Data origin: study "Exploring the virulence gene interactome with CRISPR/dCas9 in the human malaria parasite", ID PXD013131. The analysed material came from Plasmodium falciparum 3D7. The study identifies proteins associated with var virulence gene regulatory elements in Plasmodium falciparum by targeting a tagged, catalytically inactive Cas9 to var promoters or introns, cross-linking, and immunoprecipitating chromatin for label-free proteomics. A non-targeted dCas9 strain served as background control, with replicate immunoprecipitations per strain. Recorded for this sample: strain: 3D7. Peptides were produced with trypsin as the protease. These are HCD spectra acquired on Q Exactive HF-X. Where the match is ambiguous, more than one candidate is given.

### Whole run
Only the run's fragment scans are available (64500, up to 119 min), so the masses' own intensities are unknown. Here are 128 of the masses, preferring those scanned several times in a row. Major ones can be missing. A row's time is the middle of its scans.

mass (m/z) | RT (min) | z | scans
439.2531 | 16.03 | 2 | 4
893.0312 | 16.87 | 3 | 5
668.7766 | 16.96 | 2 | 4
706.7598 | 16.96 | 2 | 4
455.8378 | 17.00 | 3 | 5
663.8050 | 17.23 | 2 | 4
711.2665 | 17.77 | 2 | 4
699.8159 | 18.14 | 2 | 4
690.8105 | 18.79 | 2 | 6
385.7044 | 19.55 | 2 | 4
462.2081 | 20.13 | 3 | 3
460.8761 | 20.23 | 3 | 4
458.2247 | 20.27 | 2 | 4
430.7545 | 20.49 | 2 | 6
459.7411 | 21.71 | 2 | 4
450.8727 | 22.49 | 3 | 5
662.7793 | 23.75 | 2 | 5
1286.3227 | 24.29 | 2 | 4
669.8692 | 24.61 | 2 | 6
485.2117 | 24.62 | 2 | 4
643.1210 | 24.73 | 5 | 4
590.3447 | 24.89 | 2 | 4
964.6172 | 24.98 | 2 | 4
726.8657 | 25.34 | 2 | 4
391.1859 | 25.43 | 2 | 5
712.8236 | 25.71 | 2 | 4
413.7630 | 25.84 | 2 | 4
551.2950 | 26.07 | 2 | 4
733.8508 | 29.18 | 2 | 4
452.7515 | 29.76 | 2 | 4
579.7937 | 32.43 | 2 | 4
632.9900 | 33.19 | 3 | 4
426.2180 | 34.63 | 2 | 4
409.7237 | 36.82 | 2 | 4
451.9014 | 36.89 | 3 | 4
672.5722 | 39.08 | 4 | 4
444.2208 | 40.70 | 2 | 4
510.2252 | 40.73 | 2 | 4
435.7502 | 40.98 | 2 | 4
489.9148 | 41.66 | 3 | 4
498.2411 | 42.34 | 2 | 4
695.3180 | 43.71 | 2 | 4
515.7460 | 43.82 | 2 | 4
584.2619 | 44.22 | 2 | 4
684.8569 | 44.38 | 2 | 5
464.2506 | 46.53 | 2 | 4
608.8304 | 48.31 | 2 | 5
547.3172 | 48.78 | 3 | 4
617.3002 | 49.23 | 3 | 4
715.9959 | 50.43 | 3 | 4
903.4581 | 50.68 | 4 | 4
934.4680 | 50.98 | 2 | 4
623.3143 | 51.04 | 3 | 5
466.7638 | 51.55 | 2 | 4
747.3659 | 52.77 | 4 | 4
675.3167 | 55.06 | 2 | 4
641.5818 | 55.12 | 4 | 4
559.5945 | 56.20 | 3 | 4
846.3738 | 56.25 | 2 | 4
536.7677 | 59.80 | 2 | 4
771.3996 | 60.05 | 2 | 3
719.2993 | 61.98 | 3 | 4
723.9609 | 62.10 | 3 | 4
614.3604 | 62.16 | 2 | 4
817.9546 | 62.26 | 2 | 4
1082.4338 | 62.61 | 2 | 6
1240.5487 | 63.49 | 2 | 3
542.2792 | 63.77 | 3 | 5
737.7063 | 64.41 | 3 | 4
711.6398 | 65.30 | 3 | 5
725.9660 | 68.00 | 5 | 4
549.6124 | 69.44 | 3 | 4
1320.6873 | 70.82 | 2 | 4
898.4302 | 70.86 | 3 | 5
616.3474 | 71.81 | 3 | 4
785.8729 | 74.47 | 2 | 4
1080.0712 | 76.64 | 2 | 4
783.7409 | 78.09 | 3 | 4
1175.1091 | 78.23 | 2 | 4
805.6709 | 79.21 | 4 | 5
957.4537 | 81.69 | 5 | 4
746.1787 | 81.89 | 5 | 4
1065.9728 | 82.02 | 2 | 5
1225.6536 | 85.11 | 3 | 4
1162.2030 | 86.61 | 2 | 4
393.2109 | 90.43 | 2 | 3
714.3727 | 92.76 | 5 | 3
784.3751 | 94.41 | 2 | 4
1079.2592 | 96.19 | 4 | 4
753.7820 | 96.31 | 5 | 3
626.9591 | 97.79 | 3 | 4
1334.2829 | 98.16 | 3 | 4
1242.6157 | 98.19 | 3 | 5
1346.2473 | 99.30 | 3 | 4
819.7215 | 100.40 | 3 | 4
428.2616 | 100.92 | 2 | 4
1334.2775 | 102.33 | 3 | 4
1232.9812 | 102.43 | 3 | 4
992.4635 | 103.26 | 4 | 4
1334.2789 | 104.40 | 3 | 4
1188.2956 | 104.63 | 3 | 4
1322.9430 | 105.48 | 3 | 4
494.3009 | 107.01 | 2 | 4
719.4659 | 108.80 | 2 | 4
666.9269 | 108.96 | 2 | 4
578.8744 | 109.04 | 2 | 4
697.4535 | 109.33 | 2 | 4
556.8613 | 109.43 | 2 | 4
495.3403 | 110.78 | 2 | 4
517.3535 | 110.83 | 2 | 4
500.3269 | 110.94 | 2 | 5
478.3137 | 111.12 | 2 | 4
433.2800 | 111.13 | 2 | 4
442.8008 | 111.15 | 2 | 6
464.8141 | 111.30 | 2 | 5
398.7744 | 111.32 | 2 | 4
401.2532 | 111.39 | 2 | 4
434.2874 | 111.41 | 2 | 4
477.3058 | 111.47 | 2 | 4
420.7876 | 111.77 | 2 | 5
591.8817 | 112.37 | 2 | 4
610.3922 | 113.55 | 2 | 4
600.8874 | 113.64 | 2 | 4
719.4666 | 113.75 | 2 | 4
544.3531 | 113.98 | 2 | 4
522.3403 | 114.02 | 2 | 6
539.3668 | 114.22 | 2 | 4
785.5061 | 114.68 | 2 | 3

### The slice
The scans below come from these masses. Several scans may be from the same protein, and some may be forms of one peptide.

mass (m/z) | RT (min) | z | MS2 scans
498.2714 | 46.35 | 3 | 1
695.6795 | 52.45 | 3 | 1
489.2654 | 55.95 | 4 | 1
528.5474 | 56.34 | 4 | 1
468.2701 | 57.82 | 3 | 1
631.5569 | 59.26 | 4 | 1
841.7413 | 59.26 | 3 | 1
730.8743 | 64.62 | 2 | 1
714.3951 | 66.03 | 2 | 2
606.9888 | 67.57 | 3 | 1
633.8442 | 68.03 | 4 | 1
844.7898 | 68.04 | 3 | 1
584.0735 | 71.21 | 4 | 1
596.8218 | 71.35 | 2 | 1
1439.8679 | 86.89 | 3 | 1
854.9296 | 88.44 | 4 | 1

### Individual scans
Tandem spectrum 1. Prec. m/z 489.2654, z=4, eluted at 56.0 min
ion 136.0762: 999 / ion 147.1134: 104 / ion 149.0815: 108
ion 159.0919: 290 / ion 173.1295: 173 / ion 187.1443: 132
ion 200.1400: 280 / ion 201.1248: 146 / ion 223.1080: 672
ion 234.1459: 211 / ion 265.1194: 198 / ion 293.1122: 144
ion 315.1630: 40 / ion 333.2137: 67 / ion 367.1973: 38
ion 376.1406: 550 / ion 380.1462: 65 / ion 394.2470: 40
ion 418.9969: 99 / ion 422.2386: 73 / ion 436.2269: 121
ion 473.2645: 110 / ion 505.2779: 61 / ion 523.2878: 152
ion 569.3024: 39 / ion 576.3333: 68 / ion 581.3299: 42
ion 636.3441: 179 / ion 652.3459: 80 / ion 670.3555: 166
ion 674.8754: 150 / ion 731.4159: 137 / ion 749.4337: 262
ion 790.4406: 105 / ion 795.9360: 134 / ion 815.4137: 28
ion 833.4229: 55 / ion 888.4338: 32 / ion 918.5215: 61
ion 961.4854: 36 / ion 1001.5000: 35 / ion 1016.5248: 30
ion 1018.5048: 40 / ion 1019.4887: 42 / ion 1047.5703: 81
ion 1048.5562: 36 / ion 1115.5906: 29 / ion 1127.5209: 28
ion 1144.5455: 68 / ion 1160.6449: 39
Ranking:
* LSYEISTLEKDVDKVSK [high, 99%]
Annotated peaks: 136.0762: immonium Y, 147.1134: y1, 173.1295: a2, 201.1248: b2, 234.1459: y2, 333.2137: y3, 380.1462: int SYE, 576.3333: y5, 674.8754: y12^2, 731.4159: y13^2, 790.4406: y7, 795.9360: y14^2, 918.5215: y8, 1018.5048: b9-H2O, 1047.5703: y9, 1160.6449: y10

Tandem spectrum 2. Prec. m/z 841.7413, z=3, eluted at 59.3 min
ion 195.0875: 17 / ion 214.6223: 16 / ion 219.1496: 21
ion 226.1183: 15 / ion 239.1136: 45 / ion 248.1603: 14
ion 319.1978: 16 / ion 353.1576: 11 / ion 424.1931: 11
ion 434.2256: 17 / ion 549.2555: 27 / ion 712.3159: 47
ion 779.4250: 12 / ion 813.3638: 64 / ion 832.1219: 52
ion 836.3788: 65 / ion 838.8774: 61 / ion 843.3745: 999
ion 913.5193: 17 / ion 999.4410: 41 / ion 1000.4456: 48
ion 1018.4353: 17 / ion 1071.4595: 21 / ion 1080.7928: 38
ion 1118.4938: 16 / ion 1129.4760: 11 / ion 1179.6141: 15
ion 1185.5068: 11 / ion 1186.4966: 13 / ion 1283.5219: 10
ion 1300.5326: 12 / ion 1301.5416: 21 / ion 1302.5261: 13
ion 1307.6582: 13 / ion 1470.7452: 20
Ranking:
* THNAMNVDAVYQEHVSYIYLR [fairly high, 90%]
Annotated peaks: 239.1136: b2, 353.1576: b3, 424.1931: b4, 913.5193: y7, 1118.4938: b19^2, 1179.6141: y9, 1307.6582: y10, 1470.7452: y11

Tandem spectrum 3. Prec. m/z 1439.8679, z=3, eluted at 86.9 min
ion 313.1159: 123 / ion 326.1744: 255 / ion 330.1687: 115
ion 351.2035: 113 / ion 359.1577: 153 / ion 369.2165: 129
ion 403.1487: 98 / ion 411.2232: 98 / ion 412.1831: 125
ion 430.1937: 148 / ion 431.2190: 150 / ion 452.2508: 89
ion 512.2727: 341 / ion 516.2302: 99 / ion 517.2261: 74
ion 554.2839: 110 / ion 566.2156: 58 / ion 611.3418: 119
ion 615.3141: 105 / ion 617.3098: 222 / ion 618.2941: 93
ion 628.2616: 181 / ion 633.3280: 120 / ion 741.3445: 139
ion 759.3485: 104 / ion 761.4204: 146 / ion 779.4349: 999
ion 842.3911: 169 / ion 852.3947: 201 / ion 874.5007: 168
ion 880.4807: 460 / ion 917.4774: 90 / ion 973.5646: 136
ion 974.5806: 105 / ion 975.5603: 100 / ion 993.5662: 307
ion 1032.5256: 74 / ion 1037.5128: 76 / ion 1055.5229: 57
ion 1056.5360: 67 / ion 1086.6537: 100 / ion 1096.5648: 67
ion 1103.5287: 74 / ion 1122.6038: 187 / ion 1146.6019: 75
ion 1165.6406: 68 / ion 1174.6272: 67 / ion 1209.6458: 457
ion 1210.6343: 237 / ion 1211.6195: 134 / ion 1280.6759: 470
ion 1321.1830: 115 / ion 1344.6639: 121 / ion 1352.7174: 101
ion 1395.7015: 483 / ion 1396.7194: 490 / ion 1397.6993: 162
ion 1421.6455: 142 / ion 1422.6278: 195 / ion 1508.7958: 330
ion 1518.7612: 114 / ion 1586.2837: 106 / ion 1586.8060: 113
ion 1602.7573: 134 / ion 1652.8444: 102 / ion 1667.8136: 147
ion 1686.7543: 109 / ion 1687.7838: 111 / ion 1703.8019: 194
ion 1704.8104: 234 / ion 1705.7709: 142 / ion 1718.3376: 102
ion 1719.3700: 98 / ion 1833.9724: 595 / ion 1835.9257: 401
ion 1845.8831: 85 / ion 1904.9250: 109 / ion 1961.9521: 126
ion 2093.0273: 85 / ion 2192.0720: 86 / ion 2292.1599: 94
Ranking: not identified

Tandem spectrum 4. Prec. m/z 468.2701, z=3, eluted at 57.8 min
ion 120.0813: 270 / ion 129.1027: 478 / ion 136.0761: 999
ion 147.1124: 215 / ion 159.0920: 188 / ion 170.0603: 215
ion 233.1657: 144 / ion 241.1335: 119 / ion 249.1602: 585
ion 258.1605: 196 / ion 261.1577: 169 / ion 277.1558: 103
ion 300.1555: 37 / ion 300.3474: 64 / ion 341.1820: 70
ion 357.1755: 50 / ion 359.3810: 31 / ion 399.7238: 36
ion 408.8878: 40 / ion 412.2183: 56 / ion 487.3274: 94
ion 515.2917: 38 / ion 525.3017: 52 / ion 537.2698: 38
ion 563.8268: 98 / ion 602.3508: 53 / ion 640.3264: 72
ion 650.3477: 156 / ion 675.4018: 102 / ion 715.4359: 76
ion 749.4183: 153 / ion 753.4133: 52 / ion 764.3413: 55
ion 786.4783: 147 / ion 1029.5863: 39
Ranking:
* YLPDKAIDLLNK [high, 99%]
Annotated peaks: 129.1027: y1-H2O, 136.0761: immonium Y, 147.1124: y1, 249.1602: a2, 261.1577: y2, 277.1558: b2, 300.1555: int AID, 341.1820: int PDK, 412.2183: int PDKA, 487.3274: y4, 515.2917: b9^2, 525.3017: int PDKAI, 563.8268: y10^2, 602.3508: y5, 715.4359: y6, 786.4783: y7, 1029.5863: y9

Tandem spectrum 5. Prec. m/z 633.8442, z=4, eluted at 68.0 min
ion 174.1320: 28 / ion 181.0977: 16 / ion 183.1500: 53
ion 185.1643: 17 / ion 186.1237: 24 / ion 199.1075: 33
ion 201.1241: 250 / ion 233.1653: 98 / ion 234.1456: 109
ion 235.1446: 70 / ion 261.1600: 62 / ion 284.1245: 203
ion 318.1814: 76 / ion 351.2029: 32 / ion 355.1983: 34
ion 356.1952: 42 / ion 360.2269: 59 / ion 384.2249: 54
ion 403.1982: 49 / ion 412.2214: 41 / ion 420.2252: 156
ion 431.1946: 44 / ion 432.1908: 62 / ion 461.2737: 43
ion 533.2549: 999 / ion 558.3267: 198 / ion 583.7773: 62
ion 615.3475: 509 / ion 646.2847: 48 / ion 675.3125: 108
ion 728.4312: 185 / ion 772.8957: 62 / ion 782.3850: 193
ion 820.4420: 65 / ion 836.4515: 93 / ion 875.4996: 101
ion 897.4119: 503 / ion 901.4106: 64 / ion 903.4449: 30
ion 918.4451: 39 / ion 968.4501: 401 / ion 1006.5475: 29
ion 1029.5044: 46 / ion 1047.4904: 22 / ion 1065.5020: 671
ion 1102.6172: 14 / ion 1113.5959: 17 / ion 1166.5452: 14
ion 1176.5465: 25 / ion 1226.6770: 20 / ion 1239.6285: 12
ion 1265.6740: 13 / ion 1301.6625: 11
Ranking:
* AATGMKDPEKPIGTFLFLGPTGVGK [high, 99%]
Annotated peaks: 186.1237: y2-H2O, 318.1814: int FLG, 355.1983: int PEK, 360.2269: y4, 412.2214: int PTGVG, 432.1908: b5, 461.2737: y5, 558.3267: y6, 615.3475: y7, 675.3125: b7, 728.4312: y8, 772.8957: b15^2, 875.4996: y9, 901.4106: b9, 1029.5044: b10, 1239.6285: b12

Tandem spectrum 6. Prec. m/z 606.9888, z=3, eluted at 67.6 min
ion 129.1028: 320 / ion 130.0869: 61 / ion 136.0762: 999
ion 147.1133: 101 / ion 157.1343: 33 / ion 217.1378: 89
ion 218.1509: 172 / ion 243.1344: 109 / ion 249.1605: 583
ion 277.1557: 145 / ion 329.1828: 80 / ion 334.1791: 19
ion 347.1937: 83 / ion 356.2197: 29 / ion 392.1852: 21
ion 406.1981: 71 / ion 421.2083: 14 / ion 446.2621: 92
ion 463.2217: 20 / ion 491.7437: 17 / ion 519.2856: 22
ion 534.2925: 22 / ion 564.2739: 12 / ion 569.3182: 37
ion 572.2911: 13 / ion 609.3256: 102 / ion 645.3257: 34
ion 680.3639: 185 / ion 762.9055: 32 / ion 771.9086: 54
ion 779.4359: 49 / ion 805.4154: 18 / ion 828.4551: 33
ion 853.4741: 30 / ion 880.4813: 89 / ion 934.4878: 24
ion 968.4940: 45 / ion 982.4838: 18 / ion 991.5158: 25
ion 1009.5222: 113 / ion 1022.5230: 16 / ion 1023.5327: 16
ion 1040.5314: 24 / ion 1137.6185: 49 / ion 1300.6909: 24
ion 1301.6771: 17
Ranking:
* YLELYKETVAYVEAK [high, 99%]
Annotated peaks: 129.1028: y1-H2O, 130.0869: y1-NH3, 136.0762: immonium Y, 147.1133: y1, 218.1509: y2, 243.1344: int LE, 249.1605: a2, 277.1557: b2, 329.1828: y3-H2O, 334.1791: int VAY, 347.1937: y3, 356.2197: int LEL, 392.1852: int YVE, 406.1981: b3, 421.2083: int YKE, 446.2621: y4, 463.2217: int AYVE, 519.2856: b4, 534.2925: int ELYK, 569.3182: y10^2, 609.3256: y5, 680.3639: y6, 762.9055: y13-H2O^2, 771.9086: y13^2, 779.4359: y7, 828.4551: y14^2, 880.4813: y8, 991.5158: y9-H2O, 1009.5222: y9, 1022.5230: b8-H2O, 1023.5327: b8-H2O+i, 1040.5314: b8, 1137.6185: y10, 1300.6909: y11

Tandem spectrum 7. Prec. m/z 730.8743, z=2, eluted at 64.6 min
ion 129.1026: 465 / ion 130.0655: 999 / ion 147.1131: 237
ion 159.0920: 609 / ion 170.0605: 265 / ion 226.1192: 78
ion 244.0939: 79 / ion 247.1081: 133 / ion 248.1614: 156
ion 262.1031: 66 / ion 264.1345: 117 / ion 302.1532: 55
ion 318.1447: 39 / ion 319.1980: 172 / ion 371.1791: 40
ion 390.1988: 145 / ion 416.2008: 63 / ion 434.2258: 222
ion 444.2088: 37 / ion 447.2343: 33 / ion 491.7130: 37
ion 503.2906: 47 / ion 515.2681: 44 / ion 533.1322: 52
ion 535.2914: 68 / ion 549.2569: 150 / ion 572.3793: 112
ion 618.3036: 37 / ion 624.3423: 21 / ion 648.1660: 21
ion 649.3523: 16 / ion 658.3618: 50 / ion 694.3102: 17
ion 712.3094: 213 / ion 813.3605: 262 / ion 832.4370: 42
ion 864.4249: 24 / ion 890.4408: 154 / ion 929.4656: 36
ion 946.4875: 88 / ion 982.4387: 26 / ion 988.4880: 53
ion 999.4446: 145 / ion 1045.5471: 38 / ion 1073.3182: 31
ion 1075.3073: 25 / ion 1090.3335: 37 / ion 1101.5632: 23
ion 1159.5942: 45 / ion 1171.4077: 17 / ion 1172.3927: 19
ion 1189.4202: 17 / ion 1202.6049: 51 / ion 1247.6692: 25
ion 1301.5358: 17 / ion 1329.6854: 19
Ranking:
* MGINVNTLDLKQD [fairly high, 90%]
Annotated peaks: 244.0939: y2-H2O, 262.1031: y2, 302.1532: b3, 390.1988: y3, 416.2008: b4, 503.2906: y4, 515.2681: b5, 618.3036: y5, 832.4370: y7, 929.4656: y8-NH3, 946.4875: y8, 1045.5471: y9, 1159.5942: y10, 1329.6854: y12

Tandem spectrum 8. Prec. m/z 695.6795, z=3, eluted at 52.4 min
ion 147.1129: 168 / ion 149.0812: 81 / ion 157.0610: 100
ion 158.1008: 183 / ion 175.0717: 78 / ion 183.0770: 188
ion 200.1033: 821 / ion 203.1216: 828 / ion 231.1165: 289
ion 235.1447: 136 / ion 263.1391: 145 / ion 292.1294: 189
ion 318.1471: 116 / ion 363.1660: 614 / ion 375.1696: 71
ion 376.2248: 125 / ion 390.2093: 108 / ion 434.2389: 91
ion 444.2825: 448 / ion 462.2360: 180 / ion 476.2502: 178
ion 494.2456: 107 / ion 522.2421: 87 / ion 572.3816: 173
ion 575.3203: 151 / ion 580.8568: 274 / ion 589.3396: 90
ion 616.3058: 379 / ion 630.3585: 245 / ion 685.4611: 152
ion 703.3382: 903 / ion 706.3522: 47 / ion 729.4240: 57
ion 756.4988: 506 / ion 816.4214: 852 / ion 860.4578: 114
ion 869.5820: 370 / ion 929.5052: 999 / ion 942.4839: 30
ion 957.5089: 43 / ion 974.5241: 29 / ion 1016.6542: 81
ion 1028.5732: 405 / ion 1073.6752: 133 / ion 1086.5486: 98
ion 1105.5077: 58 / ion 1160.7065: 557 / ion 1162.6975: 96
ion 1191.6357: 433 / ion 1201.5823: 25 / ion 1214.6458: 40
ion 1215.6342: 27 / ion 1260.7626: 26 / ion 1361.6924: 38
Ranking:
* SDYGSTLFKENNVNAANLK [fairly high, 90%]
Annotated peaks: 147.1129: y1, 175.0717: a2, 630.3585: y6, 729.4240: y7, 860.4578: y16^2, 957.5089: y9, 1086.5486: y10, 1214.6458: y11, 1361.6924: y12

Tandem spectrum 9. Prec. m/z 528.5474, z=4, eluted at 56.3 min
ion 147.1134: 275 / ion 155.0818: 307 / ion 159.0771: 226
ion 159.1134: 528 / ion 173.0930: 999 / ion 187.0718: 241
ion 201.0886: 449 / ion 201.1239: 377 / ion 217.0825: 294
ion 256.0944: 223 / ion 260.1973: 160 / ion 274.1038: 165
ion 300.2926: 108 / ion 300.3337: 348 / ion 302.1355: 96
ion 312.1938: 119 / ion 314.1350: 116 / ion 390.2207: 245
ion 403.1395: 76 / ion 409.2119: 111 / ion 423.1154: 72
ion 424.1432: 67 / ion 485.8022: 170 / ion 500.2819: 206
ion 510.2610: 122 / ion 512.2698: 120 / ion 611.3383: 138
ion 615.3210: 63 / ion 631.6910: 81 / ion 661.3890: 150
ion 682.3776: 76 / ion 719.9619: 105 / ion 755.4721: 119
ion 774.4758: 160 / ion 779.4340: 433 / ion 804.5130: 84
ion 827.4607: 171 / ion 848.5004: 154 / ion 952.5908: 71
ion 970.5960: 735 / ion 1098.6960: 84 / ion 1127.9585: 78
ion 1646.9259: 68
Ranking:
* AEGGTDAANLLKPVLSKGEIK [high, 99%]
Annotated peaks: 147.1134: y1, 159.0771: int GT, 173.0930: a2, 187.0718: int EG, 201.0886: b2, 201.1239: int LS, 217.0825: int TD, 256.0944: int GTD-H2O, 260.1973: y2, 274.1038: int GTD, 485.8022: y9^2, 661.3890: y6, 719.9619: y13^2, 755.4721: y14^2, 774.4758: y7, 848.5004: y16^2, 952.5908: y9-H2O, 970.5960: y9, 1098.6960: y10

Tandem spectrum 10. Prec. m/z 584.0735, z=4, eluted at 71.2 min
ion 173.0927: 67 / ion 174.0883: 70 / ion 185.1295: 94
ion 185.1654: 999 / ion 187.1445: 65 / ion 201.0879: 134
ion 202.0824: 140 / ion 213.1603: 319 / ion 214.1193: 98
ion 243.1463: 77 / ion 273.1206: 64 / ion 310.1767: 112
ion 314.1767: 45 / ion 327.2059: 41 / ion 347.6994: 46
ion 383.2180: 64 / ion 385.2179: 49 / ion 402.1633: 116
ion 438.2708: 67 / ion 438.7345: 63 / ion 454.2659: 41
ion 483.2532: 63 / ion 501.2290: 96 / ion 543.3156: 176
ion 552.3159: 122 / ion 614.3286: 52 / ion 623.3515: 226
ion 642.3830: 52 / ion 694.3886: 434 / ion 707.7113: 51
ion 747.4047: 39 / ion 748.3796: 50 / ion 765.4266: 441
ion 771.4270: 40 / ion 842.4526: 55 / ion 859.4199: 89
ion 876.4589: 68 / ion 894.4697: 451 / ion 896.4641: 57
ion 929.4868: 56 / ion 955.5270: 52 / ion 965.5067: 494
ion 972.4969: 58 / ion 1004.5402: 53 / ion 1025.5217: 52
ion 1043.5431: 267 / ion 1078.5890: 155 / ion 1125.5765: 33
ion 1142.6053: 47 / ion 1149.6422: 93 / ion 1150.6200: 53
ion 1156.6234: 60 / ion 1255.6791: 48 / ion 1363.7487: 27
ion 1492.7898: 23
Ranking:
* IVNSAEVKETLALAEAAANKYK [high, 99%]
Annotated peaks: 173.0927: int AE-CO, 174.0883: int NS-CO, 185.1295: int LA, 185.1654: a2, 201.0879: int AE, 202.0824: int NS, 213.1603: b2, 214.1193: int VN, 243.1463: int NK, 273.1206: int NSA, 310.1767: y2, 327.2059: b3, 347.6994: y6^2, 383.2180: y7^2, 385.2179: int AANK, 402.1633: int NSAE, 438.2708: y3, 438.7345: y8-H2O^2, 483.2532: y9^2, 552.3159: y4, 623.3515: y5, 694.3886: y6, 707.7113: y20^3, 765.4266: y7, 876.4589: y8-H2O, 894.4697: y8, 965.5067: y9, 1078.5890: y10, 1255.6791: b12, 1363.7487: y13, 1492.7898: y14

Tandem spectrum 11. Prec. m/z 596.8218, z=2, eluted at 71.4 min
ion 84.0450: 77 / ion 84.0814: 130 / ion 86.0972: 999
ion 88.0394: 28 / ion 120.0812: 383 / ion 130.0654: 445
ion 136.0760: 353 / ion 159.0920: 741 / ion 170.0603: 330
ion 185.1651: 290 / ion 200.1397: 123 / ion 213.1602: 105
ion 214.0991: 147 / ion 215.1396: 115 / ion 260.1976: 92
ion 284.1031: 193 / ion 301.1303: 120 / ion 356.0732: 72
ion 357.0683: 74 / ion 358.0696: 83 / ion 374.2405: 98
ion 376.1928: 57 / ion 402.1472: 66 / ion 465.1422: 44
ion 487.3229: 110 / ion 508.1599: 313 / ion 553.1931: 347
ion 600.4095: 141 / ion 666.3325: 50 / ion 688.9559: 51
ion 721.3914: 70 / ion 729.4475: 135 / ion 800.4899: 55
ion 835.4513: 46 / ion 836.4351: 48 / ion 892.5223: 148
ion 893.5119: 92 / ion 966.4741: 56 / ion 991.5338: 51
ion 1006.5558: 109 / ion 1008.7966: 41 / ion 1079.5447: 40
Ranking:
* WNYELLNLK [high, 99%]
Annotated peaks: 84.0450: immonium E-H2O, 84.0814: immonium K-NH3, 86.0972: immonium L/I, 136.0760: immonium Y, 159.0920: immonium W, 260.1976: y2, 284.1031: b2-NH3, 301.1303: b2, 374.2405: y3, 487.3229: y4, 600.4095: y5, 729.4475: y6, 892.5223: y7, 1006.5558: y8

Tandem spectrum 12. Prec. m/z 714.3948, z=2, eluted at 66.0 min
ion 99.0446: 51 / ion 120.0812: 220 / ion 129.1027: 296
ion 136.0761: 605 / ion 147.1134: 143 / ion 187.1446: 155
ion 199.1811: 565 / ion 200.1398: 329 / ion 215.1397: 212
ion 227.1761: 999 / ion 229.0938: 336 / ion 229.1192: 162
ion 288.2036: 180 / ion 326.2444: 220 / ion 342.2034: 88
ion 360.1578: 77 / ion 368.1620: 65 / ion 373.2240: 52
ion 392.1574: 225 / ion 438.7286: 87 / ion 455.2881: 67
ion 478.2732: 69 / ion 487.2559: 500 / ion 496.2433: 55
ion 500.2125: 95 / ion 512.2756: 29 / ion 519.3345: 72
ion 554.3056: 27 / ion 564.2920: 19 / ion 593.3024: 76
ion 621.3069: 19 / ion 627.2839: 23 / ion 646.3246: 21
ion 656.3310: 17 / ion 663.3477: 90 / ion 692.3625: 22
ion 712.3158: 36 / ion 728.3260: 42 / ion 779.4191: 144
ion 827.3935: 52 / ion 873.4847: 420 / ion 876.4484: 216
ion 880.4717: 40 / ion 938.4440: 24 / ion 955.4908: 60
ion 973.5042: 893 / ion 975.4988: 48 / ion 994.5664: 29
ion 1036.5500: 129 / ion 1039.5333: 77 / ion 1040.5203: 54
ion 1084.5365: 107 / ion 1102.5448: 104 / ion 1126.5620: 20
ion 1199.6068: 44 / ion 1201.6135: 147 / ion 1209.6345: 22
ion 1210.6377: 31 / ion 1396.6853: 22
Ranking:
* ILVEPPSVDMTVK [high, 99%]
Annotated peaks: 129.1027: y1-H2O, 147.1134: y1, 199.1811: a2, 227.1761: b2, 229.1192: int VE, 326.2444: b3, 342.2034: int LVE, 438.7286: y8^2, 455.2881: b4, 478.2732: y4, 487.2559: y9^2, 496.2433: int PPSVD, 593.3024: y5, 627.2839: int PPSVDM, 692.3625: y6, 876.4484: y8, 955.4908: y9-H2O, 973.5042: y9, 1084.5365: y10-H2O, 1102.5448: y10, 1201.6135: y11

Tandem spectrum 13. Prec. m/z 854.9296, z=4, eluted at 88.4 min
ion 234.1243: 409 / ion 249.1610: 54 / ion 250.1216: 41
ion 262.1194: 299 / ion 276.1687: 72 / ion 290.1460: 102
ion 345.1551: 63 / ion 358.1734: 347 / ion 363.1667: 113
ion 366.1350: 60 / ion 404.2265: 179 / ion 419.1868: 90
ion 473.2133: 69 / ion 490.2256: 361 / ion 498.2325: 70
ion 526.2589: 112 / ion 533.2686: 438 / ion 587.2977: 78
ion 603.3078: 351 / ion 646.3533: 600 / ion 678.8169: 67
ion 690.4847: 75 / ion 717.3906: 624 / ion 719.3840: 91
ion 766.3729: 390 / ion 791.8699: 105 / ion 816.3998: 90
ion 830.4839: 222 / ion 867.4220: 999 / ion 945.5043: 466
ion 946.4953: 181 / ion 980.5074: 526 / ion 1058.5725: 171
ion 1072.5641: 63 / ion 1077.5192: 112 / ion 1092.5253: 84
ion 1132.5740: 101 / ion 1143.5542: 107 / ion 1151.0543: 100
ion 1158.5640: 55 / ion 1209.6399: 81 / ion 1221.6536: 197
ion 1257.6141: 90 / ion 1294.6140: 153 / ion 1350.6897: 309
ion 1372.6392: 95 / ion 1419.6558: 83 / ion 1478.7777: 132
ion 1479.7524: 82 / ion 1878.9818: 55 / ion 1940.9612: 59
Ranking:
* SDYGSTLFKENNVNAANLKEYIDIALEQTR [fairly high, 90%]
Annotated peaks: 276.1687: y2, 366.1350: b3, 404.2265: y3, 533.2686: y4, 646.3533: y5, 678.8169: b12^2, 717.3906: y6, 830.4839: y7, 945.5043: y8, 1058.5725: y9, 1209.6399: y21^2, 1221.6536: y10, 1350.6897: y11, 1478.7777: y12

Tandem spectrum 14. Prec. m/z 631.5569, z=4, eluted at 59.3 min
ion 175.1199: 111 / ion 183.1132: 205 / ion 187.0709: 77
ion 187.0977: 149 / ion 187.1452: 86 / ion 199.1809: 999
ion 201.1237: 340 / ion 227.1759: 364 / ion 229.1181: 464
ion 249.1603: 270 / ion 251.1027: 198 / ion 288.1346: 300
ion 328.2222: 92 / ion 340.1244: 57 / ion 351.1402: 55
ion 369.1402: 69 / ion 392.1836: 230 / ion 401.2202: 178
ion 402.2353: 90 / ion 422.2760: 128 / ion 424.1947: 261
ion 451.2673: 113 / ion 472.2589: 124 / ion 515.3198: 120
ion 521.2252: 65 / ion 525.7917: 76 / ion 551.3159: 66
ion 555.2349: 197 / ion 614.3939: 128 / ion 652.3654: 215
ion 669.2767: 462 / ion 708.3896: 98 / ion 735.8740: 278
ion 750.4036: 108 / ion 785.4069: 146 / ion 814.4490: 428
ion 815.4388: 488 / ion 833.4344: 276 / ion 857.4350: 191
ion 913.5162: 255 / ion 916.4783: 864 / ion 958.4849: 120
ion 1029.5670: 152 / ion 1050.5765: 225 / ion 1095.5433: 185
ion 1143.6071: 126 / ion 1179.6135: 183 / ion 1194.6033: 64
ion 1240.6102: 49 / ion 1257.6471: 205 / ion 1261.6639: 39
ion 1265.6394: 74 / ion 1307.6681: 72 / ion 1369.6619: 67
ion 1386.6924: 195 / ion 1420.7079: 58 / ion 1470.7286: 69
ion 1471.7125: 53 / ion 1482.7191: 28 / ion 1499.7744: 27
The same neutral mass as scan 2, in a different charge state and at about the same time. Shared peaks include that scan's b4, y7, y9, y10 and y11.
Ranking:
* THNAMNVDAVYQEHVSYIYLR [high, 99%]
Annotated peaks: 175.1199: y1, 424.1947: b4, 451.2673: y3, 525.7917: y8^2, 555.2349: b5, 669.2767: b6, 735.8740: y11^2, 785.4069: y12^2, 814.4490: y6, 913.5162: y7, 1050.5765: y8, 1179.6135: y9, 1307.6681: y10, 1470.7286: y11

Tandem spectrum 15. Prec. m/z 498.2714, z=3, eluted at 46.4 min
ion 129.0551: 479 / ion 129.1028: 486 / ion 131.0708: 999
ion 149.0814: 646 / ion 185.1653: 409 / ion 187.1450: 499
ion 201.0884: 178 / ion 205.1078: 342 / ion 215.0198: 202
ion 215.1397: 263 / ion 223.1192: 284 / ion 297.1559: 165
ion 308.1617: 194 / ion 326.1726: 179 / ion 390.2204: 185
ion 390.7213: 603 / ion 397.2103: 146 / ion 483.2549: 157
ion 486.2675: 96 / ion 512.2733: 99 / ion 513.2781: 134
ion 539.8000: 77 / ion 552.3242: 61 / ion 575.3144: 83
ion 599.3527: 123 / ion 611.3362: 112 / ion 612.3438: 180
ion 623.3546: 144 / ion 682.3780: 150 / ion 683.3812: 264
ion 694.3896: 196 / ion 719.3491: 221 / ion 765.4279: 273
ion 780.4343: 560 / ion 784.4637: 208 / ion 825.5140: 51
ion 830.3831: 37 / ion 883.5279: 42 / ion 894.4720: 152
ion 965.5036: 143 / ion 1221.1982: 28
Compared with scan 10, the neutral mass is about 840.47 Da lighter. Shared peaks include that scan's y4, y5, y6, y7, y8, y9 and y9^2.
Ranking:
* ETLALAEAAANKYK [high, 99%]
Annotated peaks: 129.1028: y1-H2O, 326.1726: b3-H2O, 397.2103: b4-H2O, 483.2549: y9^2, 539.8000: y10^2, 552.3242: y4, 575.3144: y11^2, 623.3546: y5, 682.3780: y13^2, 694.3896: y6, 765.4279: y7, 894.4720: y8, 965.5036: y9

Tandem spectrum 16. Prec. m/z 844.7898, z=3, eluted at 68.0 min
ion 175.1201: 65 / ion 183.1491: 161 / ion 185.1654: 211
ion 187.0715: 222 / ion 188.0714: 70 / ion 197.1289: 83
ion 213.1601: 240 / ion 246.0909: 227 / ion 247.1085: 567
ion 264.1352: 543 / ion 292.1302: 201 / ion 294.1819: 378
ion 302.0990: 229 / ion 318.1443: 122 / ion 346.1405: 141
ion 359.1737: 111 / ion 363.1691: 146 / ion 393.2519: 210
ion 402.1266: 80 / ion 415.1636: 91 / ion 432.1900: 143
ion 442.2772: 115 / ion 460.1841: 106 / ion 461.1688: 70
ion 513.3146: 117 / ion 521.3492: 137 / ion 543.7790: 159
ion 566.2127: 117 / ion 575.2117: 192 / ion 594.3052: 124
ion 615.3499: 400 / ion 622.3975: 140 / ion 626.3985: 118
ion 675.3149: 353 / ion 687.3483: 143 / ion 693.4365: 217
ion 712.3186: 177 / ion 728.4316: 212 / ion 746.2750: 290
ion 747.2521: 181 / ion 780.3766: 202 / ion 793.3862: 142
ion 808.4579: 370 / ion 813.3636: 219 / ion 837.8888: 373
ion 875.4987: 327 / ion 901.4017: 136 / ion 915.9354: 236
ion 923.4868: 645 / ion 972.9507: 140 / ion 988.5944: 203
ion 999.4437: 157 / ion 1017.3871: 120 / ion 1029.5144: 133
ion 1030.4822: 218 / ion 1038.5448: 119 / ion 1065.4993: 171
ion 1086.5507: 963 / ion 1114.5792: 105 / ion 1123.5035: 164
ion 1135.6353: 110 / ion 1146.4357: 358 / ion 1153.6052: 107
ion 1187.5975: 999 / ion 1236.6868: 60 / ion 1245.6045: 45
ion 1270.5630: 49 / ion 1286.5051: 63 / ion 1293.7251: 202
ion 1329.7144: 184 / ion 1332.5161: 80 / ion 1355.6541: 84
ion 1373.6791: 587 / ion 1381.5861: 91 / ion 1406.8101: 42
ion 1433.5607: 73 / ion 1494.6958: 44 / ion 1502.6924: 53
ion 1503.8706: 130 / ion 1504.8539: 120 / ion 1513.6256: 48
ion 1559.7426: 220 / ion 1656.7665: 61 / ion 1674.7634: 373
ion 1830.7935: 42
The same neutral mass as scan 5, at another charge and at about the same time. Recurring here: that scan's b5, b7, b9, b10, y7, y8 and y9.
Ranking:
* AATGMKDPEKPIGTFLFLGPTGVGK [fairly high, 90%]
Annotated peaks: 432.1900: b5, 615.3499: y7, 675.3149: b7, 728.4316: y8, 875.4987: y9, 901.4017: b9, 988.5944: y10, 1029.5144: b10, 1135.6353: y11, 1236.6868: y12, 1293.7251: y13, 1406.8101: y14, 1503.8706: y15

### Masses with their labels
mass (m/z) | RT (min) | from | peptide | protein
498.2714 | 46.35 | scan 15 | ETLALAEAAANKYK | Heat shock protein 101 (Q8IIJ8)
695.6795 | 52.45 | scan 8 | SDYGSTLFKENNVNAANLK | Heat shock protein 101 (Q8IIJ8)
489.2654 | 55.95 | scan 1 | LSYEISTLEKDVDKVSK | Heat shock protein 101 (Q8IIJ8)
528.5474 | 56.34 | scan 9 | AEGGTDAANLLKPVLSKGEIK | Heat shock protein 101 (Q8IIJ8)
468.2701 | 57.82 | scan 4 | YLPDKAIDLLNK | Heat shock protein 101 (Q8IIJ8)
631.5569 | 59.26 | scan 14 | THNAMNVDAVYQEHVSYIYLR | Heat shock protein 101 (Q8IIJ8)
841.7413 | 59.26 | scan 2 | THNAMNVDAVYQEHVSYIYLR | Heat shock protein 101 (Q8IIJ8)
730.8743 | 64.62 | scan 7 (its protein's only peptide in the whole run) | MGINVNTLDLKQD | Proteasome subunit beta (A0A5K1K7U1) (rests on one peptide)
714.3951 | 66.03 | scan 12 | ILVEPPSVDMTVK | Heat shock protein 101 (Q8IIJ8)
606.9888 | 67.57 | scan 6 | YLELYKETVAYVEAK | Heat shock protein 101 (Q8IIJ8)
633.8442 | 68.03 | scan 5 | AATGMKDPEKPIGTFLFLGPTGVGK | Heat shock protein 101 (Q8IIJ8)
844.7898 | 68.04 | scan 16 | AATGMKDPEKPIGTFLFLGPTGVGK | Heat shock protein 101 (Q8IIJ8)
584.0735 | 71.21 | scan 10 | IVNSAEVKETLALAEAAANKYK | Heat shock protein 101 (Q8IIJ8)
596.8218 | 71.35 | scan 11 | WNYELLNLK | Ribosome assembly protein RRB1, putative (Q8IAZ7)
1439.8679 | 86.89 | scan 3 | unknown | -
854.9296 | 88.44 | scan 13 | SDYGSTLFKENNVNAANLKEYIDIALEQTR | Heat shock protein 101 (Q8IIJ8)

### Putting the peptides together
- Scans 1, 2, 4, 5, 6, 8, 9, 10, 12, 13, 14, 15 and 16: 11 peptides of Heat shock protein 101 (PF3D7_1116800, Q8IIJ8). These scans cover residues 72-101, 112-133, 318-338, 365-377, 414-425, 451-467, 540-575 and 620-644 of its 906 residues.